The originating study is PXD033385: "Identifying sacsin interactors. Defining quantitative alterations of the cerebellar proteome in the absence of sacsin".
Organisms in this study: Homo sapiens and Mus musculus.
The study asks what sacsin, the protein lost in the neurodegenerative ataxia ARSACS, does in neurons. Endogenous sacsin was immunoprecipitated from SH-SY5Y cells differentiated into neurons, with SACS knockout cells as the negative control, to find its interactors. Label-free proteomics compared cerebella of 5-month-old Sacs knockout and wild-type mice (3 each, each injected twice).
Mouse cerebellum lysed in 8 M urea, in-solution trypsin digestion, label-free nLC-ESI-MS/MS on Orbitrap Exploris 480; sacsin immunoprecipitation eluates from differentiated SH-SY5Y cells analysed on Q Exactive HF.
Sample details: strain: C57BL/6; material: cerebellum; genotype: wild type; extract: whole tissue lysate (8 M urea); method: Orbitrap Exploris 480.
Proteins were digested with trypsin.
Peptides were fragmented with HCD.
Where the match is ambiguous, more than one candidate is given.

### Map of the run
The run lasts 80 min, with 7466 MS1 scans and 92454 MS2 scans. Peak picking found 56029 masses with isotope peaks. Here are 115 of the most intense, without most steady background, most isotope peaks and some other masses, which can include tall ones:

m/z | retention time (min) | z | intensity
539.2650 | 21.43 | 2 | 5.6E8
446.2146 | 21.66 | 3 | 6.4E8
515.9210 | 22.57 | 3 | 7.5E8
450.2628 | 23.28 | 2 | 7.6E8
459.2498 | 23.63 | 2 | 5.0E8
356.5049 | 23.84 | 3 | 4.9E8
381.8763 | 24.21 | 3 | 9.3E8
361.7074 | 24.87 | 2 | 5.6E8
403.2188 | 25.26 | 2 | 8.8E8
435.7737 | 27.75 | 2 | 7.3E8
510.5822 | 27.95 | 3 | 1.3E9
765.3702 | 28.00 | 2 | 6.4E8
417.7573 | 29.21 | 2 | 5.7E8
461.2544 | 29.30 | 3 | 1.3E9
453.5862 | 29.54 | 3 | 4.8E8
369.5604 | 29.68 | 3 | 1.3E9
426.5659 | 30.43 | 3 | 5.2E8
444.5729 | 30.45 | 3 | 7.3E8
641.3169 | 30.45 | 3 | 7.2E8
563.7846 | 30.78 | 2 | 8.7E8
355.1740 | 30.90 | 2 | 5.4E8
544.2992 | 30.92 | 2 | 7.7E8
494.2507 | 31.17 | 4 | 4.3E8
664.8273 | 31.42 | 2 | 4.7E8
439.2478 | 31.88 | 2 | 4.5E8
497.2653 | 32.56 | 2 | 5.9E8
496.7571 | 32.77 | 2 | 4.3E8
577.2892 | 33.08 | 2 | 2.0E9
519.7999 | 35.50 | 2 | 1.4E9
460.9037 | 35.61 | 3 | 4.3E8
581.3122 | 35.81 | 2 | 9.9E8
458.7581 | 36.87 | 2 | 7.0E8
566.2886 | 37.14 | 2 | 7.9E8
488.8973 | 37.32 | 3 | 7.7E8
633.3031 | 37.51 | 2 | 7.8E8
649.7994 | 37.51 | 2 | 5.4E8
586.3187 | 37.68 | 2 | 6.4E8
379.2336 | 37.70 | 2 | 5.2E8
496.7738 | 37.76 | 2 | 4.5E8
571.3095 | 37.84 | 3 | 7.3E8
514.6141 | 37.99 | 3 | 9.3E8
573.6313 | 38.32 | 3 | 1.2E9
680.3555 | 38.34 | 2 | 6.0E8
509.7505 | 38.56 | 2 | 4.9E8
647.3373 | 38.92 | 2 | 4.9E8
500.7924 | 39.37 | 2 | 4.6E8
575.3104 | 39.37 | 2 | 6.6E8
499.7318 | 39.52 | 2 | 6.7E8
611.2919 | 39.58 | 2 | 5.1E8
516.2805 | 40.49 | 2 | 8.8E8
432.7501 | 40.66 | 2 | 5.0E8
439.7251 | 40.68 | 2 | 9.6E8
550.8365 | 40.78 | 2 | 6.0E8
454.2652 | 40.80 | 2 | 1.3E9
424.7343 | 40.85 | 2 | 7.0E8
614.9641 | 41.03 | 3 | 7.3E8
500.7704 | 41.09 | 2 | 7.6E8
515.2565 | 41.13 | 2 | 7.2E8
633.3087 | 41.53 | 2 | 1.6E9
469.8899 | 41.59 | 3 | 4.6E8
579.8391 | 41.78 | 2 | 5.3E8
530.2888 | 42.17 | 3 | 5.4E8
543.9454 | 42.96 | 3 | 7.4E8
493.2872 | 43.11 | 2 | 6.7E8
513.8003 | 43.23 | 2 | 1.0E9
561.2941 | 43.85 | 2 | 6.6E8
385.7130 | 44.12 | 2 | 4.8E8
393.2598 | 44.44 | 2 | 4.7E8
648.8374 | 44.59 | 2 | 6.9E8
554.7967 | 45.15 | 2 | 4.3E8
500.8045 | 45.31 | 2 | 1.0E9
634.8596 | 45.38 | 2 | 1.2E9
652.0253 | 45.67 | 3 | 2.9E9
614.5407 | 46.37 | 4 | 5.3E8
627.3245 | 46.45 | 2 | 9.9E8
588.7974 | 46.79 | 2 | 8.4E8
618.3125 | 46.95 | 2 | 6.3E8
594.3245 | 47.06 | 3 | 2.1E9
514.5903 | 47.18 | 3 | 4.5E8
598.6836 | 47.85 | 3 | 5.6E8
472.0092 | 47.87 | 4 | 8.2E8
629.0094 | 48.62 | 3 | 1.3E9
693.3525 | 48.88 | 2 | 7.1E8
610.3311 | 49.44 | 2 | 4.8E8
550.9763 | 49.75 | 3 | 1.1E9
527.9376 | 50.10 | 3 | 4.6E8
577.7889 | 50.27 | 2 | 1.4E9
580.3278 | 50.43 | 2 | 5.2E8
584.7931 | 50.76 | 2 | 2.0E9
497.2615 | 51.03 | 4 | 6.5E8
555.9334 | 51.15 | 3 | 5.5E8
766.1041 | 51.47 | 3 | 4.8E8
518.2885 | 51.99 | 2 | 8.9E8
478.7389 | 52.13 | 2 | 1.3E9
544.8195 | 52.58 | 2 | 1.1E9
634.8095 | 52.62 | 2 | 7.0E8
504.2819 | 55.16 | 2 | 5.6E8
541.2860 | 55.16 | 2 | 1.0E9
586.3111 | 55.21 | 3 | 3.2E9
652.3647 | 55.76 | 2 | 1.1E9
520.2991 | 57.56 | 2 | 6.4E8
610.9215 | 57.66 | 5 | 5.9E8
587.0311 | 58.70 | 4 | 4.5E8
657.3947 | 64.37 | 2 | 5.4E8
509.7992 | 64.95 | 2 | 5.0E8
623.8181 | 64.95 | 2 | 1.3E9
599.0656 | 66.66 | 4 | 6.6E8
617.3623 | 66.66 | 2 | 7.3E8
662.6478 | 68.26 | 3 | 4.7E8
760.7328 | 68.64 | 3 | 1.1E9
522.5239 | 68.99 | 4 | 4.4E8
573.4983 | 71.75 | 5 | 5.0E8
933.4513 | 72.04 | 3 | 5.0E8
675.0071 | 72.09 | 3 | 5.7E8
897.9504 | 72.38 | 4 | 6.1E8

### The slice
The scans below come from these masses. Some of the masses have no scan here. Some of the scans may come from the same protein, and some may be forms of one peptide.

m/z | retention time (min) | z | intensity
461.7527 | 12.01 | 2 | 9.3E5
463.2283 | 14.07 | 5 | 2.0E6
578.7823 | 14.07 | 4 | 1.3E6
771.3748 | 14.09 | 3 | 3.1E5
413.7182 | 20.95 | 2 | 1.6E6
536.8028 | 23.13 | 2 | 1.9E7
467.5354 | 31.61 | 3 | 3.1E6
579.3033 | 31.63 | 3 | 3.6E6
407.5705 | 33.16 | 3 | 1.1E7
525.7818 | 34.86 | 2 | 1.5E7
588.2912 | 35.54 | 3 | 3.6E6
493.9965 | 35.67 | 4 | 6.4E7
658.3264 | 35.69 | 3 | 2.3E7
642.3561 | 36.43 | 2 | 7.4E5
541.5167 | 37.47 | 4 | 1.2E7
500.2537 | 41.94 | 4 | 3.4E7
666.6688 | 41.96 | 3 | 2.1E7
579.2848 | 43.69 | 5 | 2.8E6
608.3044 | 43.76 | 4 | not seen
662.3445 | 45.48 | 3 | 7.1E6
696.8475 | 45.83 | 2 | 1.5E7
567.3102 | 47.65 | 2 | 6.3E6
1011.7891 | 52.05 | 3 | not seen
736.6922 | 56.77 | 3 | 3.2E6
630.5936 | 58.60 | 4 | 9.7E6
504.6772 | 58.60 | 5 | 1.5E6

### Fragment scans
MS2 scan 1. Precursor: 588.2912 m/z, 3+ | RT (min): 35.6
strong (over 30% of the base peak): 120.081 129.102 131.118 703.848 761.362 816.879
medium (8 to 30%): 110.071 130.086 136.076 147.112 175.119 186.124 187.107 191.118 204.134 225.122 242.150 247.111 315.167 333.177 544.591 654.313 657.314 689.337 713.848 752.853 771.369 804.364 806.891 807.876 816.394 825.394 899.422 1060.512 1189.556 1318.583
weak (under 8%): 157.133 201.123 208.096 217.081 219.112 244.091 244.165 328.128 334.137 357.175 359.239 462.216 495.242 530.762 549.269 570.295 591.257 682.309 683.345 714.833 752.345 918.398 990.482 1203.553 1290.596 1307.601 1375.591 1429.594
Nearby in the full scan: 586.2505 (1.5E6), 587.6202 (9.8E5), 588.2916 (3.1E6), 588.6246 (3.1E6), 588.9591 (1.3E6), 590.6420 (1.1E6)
Ranking:
1. LQDVGNERFLEEEGK: high, 99%
Fragment assignments:
ion	m/z
y1	147.112
y2	204.134
y3	333.177
y4	462.216
y5	591.257
y11	1307.601
y11(2+)	654.313
y12(2+)	703.848
y13(2+)	761.362
y14(2+)	825.394
b2	242.150
b3	357.175
y1-18	129.102
y1-17	130.086
y2-18	186.124
y2-17	187.107
y3-18	315.167
y8-17	990.482
y11-17	1290.596
y13-18(2+)	752.345
y13-17(2+)	752.853
y14-18(2+)	816.394
y14-17(2+)	816.879
b2-17	225.122
b13-18(2+)	771.369
internal QD	244.091
imm. F	120.081

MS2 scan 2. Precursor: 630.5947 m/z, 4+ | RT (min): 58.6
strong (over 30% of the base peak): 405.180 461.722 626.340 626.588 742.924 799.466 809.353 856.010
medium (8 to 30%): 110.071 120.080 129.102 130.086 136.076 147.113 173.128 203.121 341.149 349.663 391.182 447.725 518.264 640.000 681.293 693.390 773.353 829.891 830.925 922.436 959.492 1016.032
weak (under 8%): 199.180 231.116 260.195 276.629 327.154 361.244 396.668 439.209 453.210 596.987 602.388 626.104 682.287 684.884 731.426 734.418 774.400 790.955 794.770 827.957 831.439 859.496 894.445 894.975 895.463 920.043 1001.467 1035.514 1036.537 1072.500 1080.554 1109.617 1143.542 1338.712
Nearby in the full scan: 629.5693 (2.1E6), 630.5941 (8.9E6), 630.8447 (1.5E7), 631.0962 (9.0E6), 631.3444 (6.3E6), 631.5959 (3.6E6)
Ranking:
1. HREEEQLLVQRELQELQTIK: high, 99%
Fragment assignments:
ion	m/z
y1	147.113
y2	260.195
y3	361.244
y5	602.388
y6	731.426
y11(2+)	693.390
y12(2+)	742.924
y13(2+)	799.466
y14(2+)	856.010
y15(2+)	920.043
y19(3+)	794.770
b4(2+)	276.629
b5	681.293
b5(2+)	341.149
b6	809.353
b6(2+)	405.180
b7	922.436
b7(2+)	461.722
b8	1035.514
b8(2+)	518.264
b12(2+)	774.400
b14(2+)	894.975
b14(3+)	596.987
b15(2+)	959.492
b15(3+)	640.000
b16(2+)	1016.032
y1-18	129.102
y1-17	130.086
y11-17(2+)	684.884
y12-17(2+)	734.418
y13-17(2+)	790.955
b6-17(2+)	396.668
b7-17(2+)	453.210
a7	894.445
p-17(4+)	626.340
imm. H	110.071
p-17(4+) M+1	626.588

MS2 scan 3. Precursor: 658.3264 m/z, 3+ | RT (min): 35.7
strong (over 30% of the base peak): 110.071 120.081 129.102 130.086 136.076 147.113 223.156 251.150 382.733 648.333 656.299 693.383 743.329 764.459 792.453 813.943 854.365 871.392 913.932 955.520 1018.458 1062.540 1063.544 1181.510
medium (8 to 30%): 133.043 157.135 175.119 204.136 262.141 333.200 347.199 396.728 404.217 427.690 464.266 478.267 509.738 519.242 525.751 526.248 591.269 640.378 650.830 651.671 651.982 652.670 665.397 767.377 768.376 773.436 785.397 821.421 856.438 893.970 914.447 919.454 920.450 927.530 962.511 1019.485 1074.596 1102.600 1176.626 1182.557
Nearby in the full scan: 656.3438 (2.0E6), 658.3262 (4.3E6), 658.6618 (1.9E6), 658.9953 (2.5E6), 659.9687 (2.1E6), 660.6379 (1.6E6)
Ranking:
1. KRGFGFVYFQSHDAADK: high, 99%
Fragment assignments:
ion	m/z
y1	147.113
y2	262.141
y4	404.217
y5	519.242
y6	656.299
y7	743.329
y8	871.392
y9	1018.458
y9(2+)	509.738
y10	1181.510
y10(2+)	591.269
b6	693.383
b6(2+)	347.199
b7	792.453
b7(2+)	396.728
b8	955.520
b8(2+)	478.267
b9	1102.600
b13(2+)	785.397
b16(2+)	913.932
y1-18	129.102
y1-17	130.086
y8-17	854.365
y8-17(2+)	427.690
b11-17(2+)	650.830
a7	764.459
a9	1074.596
imm. H	110.071
imm. F	120.081
imm. Y	136.076

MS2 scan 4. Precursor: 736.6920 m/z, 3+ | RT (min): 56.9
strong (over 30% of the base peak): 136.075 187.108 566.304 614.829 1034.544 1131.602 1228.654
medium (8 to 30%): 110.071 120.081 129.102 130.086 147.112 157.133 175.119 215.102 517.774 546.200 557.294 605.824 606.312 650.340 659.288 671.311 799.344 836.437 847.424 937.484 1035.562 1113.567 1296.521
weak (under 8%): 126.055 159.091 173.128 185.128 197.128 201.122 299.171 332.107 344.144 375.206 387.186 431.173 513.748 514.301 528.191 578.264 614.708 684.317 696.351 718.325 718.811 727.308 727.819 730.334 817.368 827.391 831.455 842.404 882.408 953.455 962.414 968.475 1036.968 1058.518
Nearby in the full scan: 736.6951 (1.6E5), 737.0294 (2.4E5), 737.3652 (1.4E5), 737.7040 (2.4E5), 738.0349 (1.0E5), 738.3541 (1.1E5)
Ranking:
1. DVESDLASYPPPTVSSSLTSR: high, 99%
Fragment assignments:
ion	m/z
y1	175.119
y6	650.340
y8	836.437
y9	937.484
y10	1034.544
y10(2+)	517.774
y11	1131.602
y11(2+)	566.304
y12	1228.654
y12(2+)	614.829
y13(2+)	696.351
b2	215.102
b3	344.144
b4	431.173
b5	546.200
b6	659.288
b7	730.334
b8	817.368
y11-18(2+)	557.294
y12-18(2+)	605.824
y12-17(2+)	606.312
b5-18	528.191
b8-18	799.344
b9-18	962.414
a2	187.108
internal LA-28	157.133
internal TV-28	173.128
internal LA	185.128
internal TV	201.122
internal ESD	332.107
internal SDLA	387.186
imm. Y	136.075

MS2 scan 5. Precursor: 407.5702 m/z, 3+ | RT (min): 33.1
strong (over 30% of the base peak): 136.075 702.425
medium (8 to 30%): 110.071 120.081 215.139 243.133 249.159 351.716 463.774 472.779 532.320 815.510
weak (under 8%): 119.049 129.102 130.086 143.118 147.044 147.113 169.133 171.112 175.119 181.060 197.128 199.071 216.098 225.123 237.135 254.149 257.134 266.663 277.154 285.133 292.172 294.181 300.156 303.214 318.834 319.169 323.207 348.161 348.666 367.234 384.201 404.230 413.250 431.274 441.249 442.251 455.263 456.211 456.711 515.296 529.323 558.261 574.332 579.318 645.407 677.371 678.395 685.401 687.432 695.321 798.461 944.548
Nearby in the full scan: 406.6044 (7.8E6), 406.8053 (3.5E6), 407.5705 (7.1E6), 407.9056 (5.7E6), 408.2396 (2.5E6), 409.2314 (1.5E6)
Ranking:
1. YLELGITQRK: high, 99%
Fragment assignments:
ion	m/z
y1	147.113
y2	303.214
y3	431.274
y4	532.320
y4(2+)	266.663
y5	645.407
y5(2+)	323.207
y6	702.425
y6(2+)	351.716
y7	815.510
y8	944.548
y8(2+)	472.779
y9(2+)	529.323
b2	277.154
y1-18	129.102
y1-17	130.086
y4-17	515.296
y6-17	685.401
y8-18(2+)	463.774
a2	249.159
internal LG-28	143.118
internal LG	171.112
internal IT-18	197.128
internal IT	215.139
internal LE-18	225.123
internal LE	243.133
internal ELG	300.156
imm. Y	136.075

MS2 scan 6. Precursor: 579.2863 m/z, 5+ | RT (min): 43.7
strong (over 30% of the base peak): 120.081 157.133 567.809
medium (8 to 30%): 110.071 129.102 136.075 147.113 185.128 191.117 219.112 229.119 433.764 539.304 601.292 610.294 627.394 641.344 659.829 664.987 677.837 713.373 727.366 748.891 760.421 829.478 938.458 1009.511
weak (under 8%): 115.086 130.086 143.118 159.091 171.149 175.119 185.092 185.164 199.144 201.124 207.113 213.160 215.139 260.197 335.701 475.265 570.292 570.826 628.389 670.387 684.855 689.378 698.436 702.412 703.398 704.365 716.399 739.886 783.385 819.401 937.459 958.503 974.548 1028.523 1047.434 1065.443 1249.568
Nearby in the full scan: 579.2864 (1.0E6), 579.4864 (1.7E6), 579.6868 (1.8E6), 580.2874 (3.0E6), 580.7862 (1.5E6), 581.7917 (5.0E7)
Ranking:
1. AIEMERGNFGGSFAGSFGGAGGHAPGVARK: fairly high, 90%
Fragment assignments:
ion	m/z
y1	147.113
y6	627.394
y7	698.436
y10(2+)	475.265
y12(2+)	539.304
y13(2+)	567.809
y14(2+)	641.344
y15(2+)	684.855
y16(2+)	713.373
y17(2+)	748.891
b2	185.128
b12	1249.568
y1-18	129.102
y1-17	130.086
y16-18(2+)	704.365
y17-18(2+)	739.886
a2	157.133
internal FA-28	191.117
internal FA	219.112
imm. H	110.071
imm. F	120.081

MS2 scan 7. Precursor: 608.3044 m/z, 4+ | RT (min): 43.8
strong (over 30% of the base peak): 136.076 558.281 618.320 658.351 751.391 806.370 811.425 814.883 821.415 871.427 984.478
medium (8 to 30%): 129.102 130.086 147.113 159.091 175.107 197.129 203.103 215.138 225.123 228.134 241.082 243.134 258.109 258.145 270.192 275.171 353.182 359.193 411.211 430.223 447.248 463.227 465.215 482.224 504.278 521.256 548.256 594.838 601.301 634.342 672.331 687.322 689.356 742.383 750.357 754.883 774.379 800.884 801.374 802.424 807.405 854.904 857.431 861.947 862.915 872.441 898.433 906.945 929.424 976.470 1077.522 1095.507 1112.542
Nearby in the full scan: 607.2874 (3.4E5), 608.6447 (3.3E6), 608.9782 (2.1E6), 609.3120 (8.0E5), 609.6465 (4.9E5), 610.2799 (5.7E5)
Ranking:
1. RLC(cam)QENQWLRDELANTQQK: high, 99%
Fragment assignments:
ion	m/z
y1	147.113
y2	275.171
y4	504.278
y5	618.320
y6	689.356
y11(2+)	658.351
y12(2+)	751.391
y14(2+)	872.441
b2	270.192
b3	430.223
b4	558.281
b5	687.322
b6	801.374
b7	929.424
b7(2+)	465.215
b11(2+)	750.357
b12(2+)	814.883
b13(2+)	871.427
b14(2+)	906.945
y1-18	129.102
y1-17	130.086
y2-17	258.145
y6-17	672.331
y12-18(2+)	742.383
b12-17(2+)	806.370
b13-17(2+)	862.915
b14-17(2+)	898.433
internal QE	258.109
imm. W	159.091
Probably co-isolated: ELQELVQYPVEHPDK [z=3] - b2 243.134, y3 359.193, y7 821.415, y8 984.478, y9 1112.542

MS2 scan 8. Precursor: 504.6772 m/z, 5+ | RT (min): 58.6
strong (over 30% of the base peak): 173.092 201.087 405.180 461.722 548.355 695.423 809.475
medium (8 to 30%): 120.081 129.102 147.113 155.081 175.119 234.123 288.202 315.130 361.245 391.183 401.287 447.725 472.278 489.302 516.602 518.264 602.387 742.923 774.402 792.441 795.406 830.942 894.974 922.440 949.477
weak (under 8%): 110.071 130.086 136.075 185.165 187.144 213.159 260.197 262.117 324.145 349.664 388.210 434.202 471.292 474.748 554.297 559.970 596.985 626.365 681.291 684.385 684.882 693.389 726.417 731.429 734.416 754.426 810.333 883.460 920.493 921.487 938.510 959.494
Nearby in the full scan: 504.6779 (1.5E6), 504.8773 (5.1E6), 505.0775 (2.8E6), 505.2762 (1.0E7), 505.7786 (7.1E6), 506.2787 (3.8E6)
Same neutral mass as scan 2, in a different charge state and at about the same time. Recurring here: scan 2's b15(2+), y1, y2, y3, y5, y6, y11(2+) and y12(2+).
Ranking:
1. HREEEQLLVQRELQELQTIK: high, 99%
Fragment assignments:
ion	m/z
y1	147.113
y2	260.197
y3	361.245
y4	489.302
y5	602.387
y6	731.429
y11(2+)	693.389
y12(2+)	742.923
b5	681.291
b6(2+)	405.180
b7	922.440
b7(2+)	461.722
b8(2+)	518.264
b12(2+)	774.402
b12(3+)	516.602
b13(2+)	830.942
b13(3+)	554.297
b14(2+)	894.974
b14(3+)	596.985
b15(2+)	959.494
y1-18	129.102
y1-17	130.086
y4-18	471.292
y4-17	472.278
y11-18(2+)	684.385
y11-17(2+)	684.882
y12-17(2+)	734.416
imm. H	110.071
Probably co-isolated: AENFFILR [z=2] - y1 175.119, b2 201.087, y2 288.202, b3 315.130, y3 401.287, y4 548.355, y5 695.423, y7 938.510

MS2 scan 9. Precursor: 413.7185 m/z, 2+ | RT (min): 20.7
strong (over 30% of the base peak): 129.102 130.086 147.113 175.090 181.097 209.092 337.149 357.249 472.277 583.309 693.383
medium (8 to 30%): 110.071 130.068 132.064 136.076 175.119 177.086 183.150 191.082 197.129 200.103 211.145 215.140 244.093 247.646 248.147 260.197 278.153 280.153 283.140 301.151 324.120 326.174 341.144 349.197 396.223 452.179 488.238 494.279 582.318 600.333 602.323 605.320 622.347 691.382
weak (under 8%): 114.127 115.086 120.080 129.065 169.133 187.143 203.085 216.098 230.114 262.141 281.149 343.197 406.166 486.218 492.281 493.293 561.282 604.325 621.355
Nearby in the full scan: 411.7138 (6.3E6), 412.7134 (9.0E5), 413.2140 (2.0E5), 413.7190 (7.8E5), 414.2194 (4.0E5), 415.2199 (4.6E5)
Ranking:
1. EPQDPLK: high, 98%
Fragment assignments:
ion	m/z
y1	147.113
y2	260.197
y3	357.249
y4	472.277
y5	600.333
y6(2+)	349.197
y1-18	129.102
y1-17	130.086
y5-18	582.318
y5-17	583.309
b2-18	209.092
b3-18	337.149
b4-18	452.179
internal PL-28	183.150
internal PL	211.145
internal QD-28	216.098
internal QD	244.093
internal PQD	341.144

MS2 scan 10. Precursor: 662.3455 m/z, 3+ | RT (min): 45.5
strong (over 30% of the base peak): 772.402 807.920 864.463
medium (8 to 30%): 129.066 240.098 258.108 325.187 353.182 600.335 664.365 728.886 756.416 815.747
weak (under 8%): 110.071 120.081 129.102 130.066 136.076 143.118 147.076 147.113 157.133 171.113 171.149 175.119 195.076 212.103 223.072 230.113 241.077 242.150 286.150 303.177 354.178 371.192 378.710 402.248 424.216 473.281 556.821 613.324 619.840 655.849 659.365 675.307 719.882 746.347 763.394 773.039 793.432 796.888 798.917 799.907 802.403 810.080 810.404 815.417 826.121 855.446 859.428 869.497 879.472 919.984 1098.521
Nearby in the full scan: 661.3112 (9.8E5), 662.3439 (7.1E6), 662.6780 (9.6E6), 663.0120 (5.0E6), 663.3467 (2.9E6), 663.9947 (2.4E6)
Ranking:
1. EQIASEQSSRLPWAVAGR: high, 99%
Fragment assignments:
ion	m/z
y1	175.119
y3	303.177
y4	402.248
y5	473.281
y6	659.365
y7	756.416
y7(2+)	378.710
y8	869.497
y10(2+)	556.821
y11(2+)	600.335
y12(2+)	664.365
y13(2+)	728.886
y14(2+)	772.402
y15(2+)	807.920
y16(2+)	864.463
b2	258.108
b3	371.192
y3-17	286.150
y12-17(2+)	655.849
y13-18(2+)	719.882
y14-18(2+)	763.394
y15-18(2+)	798.917
y17-17(2+)	919.984
b2-18	240.098
b3-18	353.182
b4-18	424.216
b10-18	1098.521
a2	230.113
internal AG	129.066
internal AV-28	143.118
internal AV	171.113
internal QI	242.150

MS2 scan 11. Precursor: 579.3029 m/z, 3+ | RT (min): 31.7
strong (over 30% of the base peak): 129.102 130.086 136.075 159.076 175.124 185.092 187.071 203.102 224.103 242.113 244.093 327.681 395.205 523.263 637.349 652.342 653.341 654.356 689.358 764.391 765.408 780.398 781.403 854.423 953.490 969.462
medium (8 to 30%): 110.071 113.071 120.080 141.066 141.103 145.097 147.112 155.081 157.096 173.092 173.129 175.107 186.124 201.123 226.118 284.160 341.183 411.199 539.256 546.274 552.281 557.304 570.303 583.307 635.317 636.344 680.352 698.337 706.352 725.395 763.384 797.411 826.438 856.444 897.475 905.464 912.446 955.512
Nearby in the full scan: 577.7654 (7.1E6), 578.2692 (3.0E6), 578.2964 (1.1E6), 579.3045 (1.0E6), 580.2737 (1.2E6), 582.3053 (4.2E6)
Ranking:
1. ATSVPGPTQATAPPEVGR: fairly high, 90%
Fragment assignments:
ion	m/z
y5	557.304
y6	654.356
y6(2+)	327.681
y7	725.395
y8	826.438
y9	897.475
y14(2+)	689.358
b2	173.092
y6-18	636.344
y14-18(2+)	680.352
b2-18	155.081
b3-18	242.113
b4-18	341.183
a2	145.097
internal SVP	284.160
internal PGPTQA	552.281

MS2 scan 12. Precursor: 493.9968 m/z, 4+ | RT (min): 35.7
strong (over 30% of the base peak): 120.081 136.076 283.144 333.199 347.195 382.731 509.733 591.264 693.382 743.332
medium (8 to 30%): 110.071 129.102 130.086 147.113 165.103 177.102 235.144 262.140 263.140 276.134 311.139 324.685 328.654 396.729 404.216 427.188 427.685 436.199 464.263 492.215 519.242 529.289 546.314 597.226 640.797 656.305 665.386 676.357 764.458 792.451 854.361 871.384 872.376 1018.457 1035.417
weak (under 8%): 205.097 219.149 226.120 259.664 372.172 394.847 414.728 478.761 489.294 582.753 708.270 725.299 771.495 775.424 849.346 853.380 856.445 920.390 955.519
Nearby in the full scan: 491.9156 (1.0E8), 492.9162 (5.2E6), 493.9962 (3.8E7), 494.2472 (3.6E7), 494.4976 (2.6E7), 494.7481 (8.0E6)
Same neutral mass as scan 3, at another charge and at about the same time. Recurring here: scan 3's y4, y5, y6, y7, y8, y9, y9(2+) and y10(2+).
Ranking:
1. KRGFGFVYFQSHDAADK: high, 99%
Fragment assignments:
ion	m/z
y1	147.113
y2	262.140
y4	404.216
y5	519.242
y6	656.305
y6(2+)	328.654
y7	743.332
y7(2+)	372.172
y8	871.384
y8(2+)	436.199
y9	1018.457
y9(2+)	509.733
y10(2+)	591.264
y11(2+)	640.797
b4	489.294
b5	546.314
b6	693.382
b6(2+)	347.195
b7	792.451
b7(2+)	396.729
b8	955.519
y1-18	129.102
y1-17	130.086
y8-18	853.380
y8-17	854.361
y8-18(2+)	427.188
y8-17(2+)	427.685
y10-17(2+)	582.753
b5-17	529.289
b6-17	676.357
b7-17	775.424
a6	665.386
a7	764.458
internal GF-28	177.102
internal GF	205.097
internal VY-28	235.144
internal VY	263.140
internal FQ	276.134
internal YF-28	283.144
internal YF	311.139
imm. H	110.071
imm. F	120.081
imm. Y	136.076

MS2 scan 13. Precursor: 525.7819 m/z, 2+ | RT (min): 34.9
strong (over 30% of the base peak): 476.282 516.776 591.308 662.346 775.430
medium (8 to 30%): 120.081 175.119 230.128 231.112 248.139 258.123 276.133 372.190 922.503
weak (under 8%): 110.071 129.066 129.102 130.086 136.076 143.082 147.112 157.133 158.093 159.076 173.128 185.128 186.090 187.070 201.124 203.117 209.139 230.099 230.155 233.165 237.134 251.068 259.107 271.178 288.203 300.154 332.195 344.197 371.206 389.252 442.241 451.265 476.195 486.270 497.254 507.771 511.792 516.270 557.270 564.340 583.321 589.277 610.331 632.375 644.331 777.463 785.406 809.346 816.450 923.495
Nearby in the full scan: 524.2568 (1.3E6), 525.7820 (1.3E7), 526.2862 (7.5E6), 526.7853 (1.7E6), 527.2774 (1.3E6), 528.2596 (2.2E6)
Ranking:
1. QFIADSTLR: high, 99%
Fragment assignments:
ion	m/z
y1	175.119
y2	288.203
y3	389.252
y4	476.282
y5	591.308
y6	662.346
y7	775.430
y8	922.503
b2	276.133
y1-17	158.093
y2-17	271.178
y4-17(2+)	230.128
y6-18	644.331
b2-18	258.123
b2-17	259.107
b3-18	371.206
b3-17	372.190
b4-18	442.241
b5-18	557.270
a2	248.139
p-18(2+)	516.776
internal IA-28	157.133
internal AD-28	159.076
internal IA	185.128
internal AD	187.070
internal IAD	300.154
internal FIA	332.195
imm. F	120.081

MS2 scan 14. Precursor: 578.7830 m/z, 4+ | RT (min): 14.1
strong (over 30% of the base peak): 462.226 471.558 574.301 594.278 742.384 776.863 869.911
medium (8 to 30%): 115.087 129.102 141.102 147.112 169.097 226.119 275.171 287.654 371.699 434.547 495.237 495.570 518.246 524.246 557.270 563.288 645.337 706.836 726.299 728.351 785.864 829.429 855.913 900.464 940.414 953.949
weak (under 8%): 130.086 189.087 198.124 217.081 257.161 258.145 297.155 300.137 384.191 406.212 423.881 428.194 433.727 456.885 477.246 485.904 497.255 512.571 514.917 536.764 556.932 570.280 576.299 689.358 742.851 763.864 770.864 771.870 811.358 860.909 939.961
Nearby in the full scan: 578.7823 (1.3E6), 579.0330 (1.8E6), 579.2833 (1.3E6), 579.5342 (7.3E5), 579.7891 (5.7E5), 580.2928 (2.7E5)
Ranking:
1. DMGRHEARPHPQASPAPAMQK: high, 99%
Fragment assignments:
ion	m/z
y1	147.112
y2	275.171
y3	406.212
y4	477.246
y5	574.301
y5(2+)	287.654
y6	645.337
y7	742.384
y7(2+)	371.699
y8	829.429
y9	900.464
y11(2+)	563.288
y19(3+)	689.358
b6	726.299
b10(2+)	594.278
b12(2+)	706.836
b12(3+)	471.558
b13(3+)	495.237
b14(2+)	785.864
b14(3+)	524.246
b16(2+)	869.911
b18(2+)	953.949
y1-18	129.102
y1-17	130.086
y2-18	257.161
y2-17	258.145
y5-17	557.270
b14-18(2+)	776.863
b16-18(2+)	860.909
internal PA-28	141.102
internal PA	169.097
internal PQ-28	198.124
internal PQ	226.119
internal PQA	297.155
internal PAM	300.137
internal PAMQ	428.194
b13(3+) M+1	495.570

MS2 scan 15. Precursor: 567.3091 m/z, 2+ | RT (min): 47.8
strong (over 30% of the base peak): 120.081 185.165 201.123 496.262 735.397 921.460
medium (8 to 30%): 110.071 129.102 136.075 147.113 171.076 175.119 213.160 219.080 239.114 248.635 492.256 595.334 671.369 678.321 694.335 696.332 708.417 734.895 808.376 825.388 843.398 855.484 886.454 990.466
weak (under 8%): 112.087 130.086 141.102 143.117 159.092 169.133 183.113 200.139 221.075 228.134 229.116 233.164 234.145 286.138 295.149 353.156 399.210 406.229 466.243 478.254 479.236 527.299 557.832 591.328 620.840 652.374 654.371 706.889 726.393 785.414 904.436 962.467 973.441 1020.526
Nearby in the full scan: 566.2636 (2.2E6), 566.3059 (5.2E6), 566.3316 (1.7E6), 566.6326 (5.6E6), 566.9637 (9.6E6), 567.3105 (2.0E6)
Ranking:
1. LVLNCVGPYR: high, 99%
Fragment assignments:
ion	m/z
y1	175.119
y4	492.256
y5	591.328
y6	694.335
y7	808.376
y8	921.460
y9	1020.526
b2	213.160
y8-17	904.436
a2	185.165
imm. R-17	112.087
imm. Y	136.075

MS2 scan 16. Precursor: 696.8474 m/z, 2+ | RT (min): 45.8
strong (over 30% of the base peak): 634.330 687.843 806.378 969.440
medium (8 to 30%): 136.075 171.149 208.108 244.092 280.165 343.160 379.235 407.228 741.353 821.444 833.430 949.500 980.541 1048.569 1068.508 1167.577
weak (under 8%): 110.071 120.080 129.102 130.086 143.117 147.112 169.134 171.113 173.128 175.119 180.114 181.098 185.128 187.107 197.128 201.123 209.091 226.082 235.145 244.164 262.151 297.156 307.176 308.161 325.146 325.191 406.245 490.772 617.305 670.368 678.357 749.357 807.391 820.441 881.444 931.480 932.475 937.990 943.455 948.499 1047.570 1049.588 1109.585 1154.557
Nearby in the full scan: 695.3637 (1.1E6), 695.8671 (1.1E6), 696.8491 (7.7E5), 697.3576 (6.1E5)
Ranking:
1. QPVVYGDPFQSR: high, 99%
Fragment assignments:
ion	m/z
y1	175.119
y2	262.151
y5	634.330
y6	749.357
y7	806.378
y8	969.440
y9	1068.508
y10	1167.577
y5-17	617.305
b2-18	208.108
b2-17	209.091
b3-18	307.176
b3-17	308.161
b4-18	406.245
b4-17	407.228
b7-18	741.353
p-18(2+)	687.843
internal PV-28	169.134
internal PV	197.128
imm. F	120.080
imm. Y	136.075
Probably co-isolated: ENVVQSVTSVAEK [z=2] - y1 147.112, b2 244.092, b3 343.160, y8 820.441, y9 948.499, y10 1047.570

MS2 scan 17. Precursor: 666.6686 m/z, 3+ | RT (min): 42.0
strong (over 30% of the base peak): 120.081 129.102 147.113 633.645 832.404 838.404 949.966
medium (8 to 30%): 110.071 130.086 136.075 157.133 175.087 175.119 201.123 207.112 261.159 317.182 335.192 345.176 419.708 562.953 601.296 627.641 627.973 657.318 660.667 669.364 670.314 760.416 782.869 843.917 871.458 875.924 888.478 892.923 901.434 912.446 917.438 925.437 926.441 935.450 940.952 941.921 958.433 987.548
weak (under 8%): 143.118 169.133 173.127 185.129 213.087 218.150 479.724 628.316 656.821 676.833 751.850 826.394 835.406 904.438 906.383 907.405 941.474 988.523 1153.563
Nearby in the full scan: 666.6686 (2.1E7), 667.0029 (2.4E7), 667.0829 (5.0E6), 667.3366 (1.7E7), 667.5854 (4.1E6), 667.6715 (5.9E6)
Ranking:
1. VPDFSDYRRAEVLDSTK: fairly high, 90%
Fragment assignments:
ion	m/z
y1	147.113
y3	335.192
y11(2+)	669.364
y14(2+)	843.917
y14(3+)	562.953
y15(2+)	901.434
y15(3+)	601.296
y16(2+)	949.966
y16(3+)	633.645
b14(2+)	832.404
b15(2+)	875.924
b16(2+)	926.441
y1-18	129.102
y1-17	130.086
y3-18	317.182
y14-17(2+)	835.406
y15-17(2+)	892.923
y16-18(2+)	940.952
b16-18(2+)	917.438
a2	169.133
p-18(3+)	660.667
imm. F	120.081
imm. Y	136.075

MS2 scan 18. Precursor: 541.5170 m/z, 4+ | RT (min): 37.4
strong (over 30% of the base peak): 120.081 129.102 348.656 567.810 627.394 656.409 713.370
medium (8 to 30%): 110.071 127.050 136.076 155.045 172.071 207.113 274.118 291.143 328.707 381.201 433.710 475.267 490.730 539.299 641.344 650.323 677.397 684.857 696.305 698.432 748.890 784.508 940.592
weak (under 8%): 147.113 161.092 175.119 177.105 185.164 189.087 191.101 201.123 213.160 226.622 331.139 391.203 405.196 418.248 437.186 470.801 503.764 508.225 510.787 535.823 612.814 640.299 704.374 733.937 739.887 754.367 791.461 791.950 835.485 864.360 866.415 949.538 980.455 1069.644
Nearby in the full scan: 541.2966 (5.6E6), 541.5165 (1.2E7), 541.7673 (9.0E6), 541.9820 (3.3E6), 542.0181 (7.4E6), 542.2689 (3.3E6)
Relative to scan 6, this peptide measures about 729.36 Da lighter. The peaks in common include scan 6's y7, y10(2+), y12(2+), y13(2+), y14(2+), y15(2+), y16(2+) and y17(2+).
Ranking:
1. GNFGGSFAGSFGGAGGHAPGVARK: high, 99%
Fragment assignments:
ion	m/z
y1	147.113
y6	627.394
y7	698.432
y8	835.485
y8(2+)	418.248
y10	949.538
y10(2+)	475.267
y11(2+)	510.787
y12(2+)	539.299
y13(2+)	567.810
y14(2+)	641.344
y15(2+)	684.857
y16(2+)	713.370
y17(2+)	748.890
b2	172.071
y1-18	129.102
y17-18(2+)	739.887
b2-17	155.045
b10-18	864.360
a3	291.143
imm. H	110.071
imm. F	120.081
Probably co-isolated: RSHAEDLGNLEGVKPAVLTR [z=4] - y1 175.119, b3 381.201, y6 656.409, b6 696.305, y7 784.508, b8 866.415, y9 940.592, b9 980.455

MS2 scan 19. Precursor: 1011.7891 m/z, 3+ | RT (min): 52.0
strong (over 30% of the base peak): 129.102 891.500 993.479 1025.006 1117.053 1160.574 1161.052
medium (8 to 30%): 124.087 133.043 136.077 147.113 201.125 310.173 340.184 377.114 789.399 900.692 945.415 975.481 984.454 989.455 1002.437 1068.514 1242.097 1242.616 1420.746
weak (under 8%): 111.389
Ranking:
1. SSC(cam)SEYSPSPSLDSEAETLDGGPTRLYK: fairly high, 90%
Fragment assignments:
ion	m/z
y1	147.113
y2	310.173
y8	891.500
y13	1420.746
y19(2+)	1025.006
y20(2+)	1068.514
y21(2+)	1117.053
y22(2+)	1160.574
y23(2+)	1242.097
y1-18	129.102
internal C(cam)SE	377.114
imm. C(cam)	133.043
imm. Y	136.077

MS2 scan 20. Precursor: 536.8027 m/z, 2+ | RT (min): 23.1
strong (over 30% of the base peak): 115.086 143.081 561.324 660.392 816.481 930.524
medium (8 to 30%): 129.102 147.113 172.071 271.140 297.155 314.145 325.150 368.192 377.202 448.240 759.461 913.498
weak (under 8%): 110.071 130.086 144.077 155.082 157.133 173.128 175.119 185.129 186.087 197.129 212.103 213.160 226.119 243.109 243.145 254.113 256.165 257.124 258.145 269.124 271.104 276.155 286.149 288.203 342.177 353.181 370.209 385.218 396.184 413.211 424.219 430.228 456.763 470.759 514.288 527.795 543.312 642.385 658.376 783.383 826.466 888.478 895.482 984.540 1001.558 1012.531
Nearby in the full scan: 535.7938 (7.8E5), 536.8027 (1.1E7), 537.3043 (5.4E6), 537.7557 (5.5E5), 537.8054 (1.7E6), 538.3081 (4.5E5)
Ranking:
1. AANGVVLATEK: high, 99%
Fragment assignments:
ion	m/z
y1	147.113
y2	276.155
y3	377.202
y4	448.240
y5	561.324
y6	660.392
y7	759.461
y8	816.481
y9	930.524
y10	1001.558
b2	143.081
b3	257.124
b4	314.145
b5	413.211
y1-18	129.102
y1-17	130.086
y2-18	258.145
y4-18	430.228
y5-18	543.312
y6-18	642.385
y9-17	913.498
y9-18(2+)	456.763
y10-17	984.540
b5-17	396.184
a2	115.086
a4	286.149
a5	385.218
p-18(2+)	527.795
internal NG-28	144.077
internal LA-28	157.133
internal NG	172.071
internal LA	185.129
internal AN	186.087
internal VL	213.160
internal ANG	243.109
internal GVV	256.165
internal NGV	271.140
internal ANGV	342.177
internal NGVV	370.209

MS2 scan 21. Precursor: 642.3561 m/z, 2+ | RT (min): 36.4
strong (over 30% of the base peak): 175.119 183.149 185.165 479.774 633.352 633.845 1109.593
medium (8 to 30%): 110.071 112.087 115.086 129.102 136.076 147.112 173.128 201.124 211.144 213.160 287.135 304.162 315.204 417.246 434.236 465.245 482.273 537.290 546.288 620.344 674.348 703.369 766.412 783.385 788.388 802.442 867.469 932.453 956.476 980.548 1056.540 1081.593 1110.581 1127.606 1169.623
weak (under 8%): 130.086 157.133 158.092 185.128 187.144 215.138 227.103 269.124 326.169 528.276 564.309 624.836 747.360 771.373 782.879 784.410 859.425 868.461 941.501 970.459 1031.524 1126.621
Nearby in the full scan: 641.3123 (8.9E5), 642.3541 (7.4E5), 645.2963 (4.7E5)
Ranking:
1. PIDRVGQTIER: high, 99%
Fragment assignments:
ion	m/z
y1	175.119
y2	304.162
y3	417.246
y6	703.369
y7	802.442
y8(2+)	479.774
y9(2+)	537.290
b2	211.144
b3	326.169
b4	482.273
b7	766.412
b8	867.469
b8(2+)	434.236
b9	980.548
b10	1109.593
y1-17	158.092
y2-17	287.135
y8-17	941.501
y9-17	1056.540
y9-18(2+)	528.276
y10-17	1169.623
b4-17	465.245
b5-17	564.309
b6-18	620.344
b10-18(2+)	546.288
a2	183.149
a10	1081.593
p-18(2+)	633.352
p-17(2+)	633.845
internal TI-28	187.144
internal TI	215.138
imm. R-17	112.087

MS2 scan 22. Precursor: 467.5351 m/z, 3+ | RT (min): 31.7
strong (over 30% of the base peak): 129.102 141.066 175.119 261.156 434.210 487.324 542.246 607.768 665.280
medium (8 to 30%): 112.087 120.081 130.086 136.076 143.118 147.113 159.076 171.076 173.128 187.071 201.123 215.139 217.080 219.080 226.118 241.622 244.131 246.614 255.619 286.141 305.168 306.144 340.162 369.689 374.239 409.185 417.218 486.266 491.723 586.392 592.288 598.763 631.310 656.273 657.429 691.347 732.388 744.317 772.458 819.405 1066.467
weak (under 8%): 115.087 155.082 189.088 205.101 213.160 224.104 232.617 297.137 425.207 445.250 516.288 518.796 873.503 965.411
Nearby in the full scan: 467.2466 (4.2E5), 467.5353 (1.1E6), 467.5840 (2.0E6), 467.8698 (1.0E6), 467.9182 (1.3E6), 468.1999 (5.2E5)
Ranking:
1. ADMTDEEFMRR: high, 99%
Fragment assignments:
ion	m/z
y1	175.119
y4(2+)	305.168
y5(2+)	369.689
y6(2+)	434.210
y7(2+)	491.723
y8(2+)	542.246
y9(2+)	607.768
y10(2+)	665.280
b2	187.071
y6-18(2+)	425.207
y7-17	965.411
y8-17	1066.467
y9-18(2+)	598.763
y10-18(2+)	656.273
a2	159.076
internal TD-28	189.088
internal TD	217.080
imm. R-17	112.087
imm. F	120.081

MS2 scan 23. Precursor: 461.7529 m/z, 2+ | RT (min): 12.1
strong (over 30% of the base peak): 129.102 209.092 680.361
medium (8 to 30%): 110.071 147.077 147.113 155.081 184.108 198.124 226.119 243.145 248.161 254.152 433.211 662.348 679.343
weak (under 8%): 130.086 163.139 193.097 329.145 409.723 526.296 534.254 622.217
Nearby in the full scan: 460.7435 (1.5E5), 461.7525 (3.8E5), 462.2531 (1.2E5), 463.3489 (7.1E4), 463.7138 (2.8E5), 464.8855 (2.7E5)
Ranking:
1. KNEEFKK: low, 55%
Fragment assignments:
ion	m/z
y1	147.113
y5	680.361
b2	243.145
y1-18	129.102
y1-17	130.086
y5-18	662.348
b2-17	226.119
internal EEFK	534.254

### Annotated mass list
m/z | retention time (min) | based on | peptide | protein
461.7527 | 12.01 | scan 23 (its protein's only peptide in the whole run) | KNEEFKK (uncertain) | Tpx2, if the peptide is right (rests on one peptide)
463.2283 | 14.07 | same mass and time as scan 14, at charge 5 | DMGRHEARPHPQASPAPAMQK | Bsn
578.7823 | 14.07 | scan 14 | DMGRHEARPHPQASPAPAMQK | Bsn
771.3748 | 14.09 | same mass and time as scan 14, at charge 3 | DMGRHEARPHPQASPAPAMQK | Bsn
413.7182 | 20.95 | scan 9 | EPQDPLK | Bsn
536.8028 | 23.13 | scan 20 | AANGVVLATEK | Psma2
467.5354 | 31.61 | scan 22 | ADMTDEEFMRR | Bsn
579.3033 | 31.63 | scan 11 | ATSVPGPTQATAPPEVGR | Bsn
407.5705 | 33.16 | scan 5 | YLELGITQRK | Bsn
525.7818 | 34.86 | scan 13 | QFIADSTLR | Bsn
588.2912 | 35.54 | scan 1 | LQDVGNERFLEEEGK | Thnsl1
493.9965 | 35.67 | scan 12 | KRGFGFVYFQSHDAADK | Hnrnpa0
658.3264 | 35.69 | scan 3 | KRGFGFVYFQSHDAADK | Hnrnpa0
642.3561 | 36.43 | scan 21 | PIDRVGQTIER | Hnrnpm
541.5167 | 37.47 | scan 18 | GNFGGSFAGSFGGAGGHAPGVARK | Hnrnpm
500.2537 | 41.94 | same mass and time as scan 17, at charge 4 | VPDFSDYRRAEVLDSTK | Uqcrfs1
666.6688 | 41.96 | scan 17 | VPDFSDYRRAEVLDSTK | Uqcrfs1
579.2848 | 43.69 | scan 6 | AIEMERGNFGGSFAGSFGGAGGHAPGVARK | Hnrnpm
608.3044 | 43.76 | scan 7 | RLC(cam)QENQWLRDELANTQQK | Klc1
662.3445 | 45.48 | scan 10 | EQIASEQSSRLPWAVAGR | Sccpdh
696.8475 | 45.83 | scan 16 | QPVVYGDPFQSR | Bsn
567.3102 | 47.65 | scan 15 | LVLNCVGPYR | Sccpdh
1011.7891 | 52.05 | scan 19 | SSC(cam)SEYSPSPSLDSEAETLDGGPTRLYK | Bsn
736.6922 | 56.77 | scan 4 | DVESDLASYPPPTVSSSLTSR | Bsn
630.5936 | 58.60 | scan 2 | HREEEQLLVQRELQELQTIK | Bsn
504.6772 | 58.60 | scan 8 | HREEEQLLVQRELQELQTIK | Bsn

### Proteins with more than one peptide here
- Scans 2, 4, 5, 8, 9, 11, 13, 14, 16, 19 and 22: 10 peptides of Protein bassoon (Bsn, O88737). These scans cover residues 282-299, 849-859, 1131-1158, 1360-1366, 1752-1763, 2412-2431, 2836-2844, 2987-2996, 3389-3409 and 3682-3702 of its 3942 residues.
- Scans 6, 18 and 21: 3 peptides of Heterogeneous nuclear ribonucleoprotein M (Hnrnpm, Q9D0E1). These scans cover residues 499-509 and 621-650 of its 729 residues.
- Scans 10 and 15: 2 peptides of Saccharopine dehydrogenase-like oxidoreductase (Sccpdh, Q8R127). These scans cover residues 30-47 and 94-103 of its 429 residues.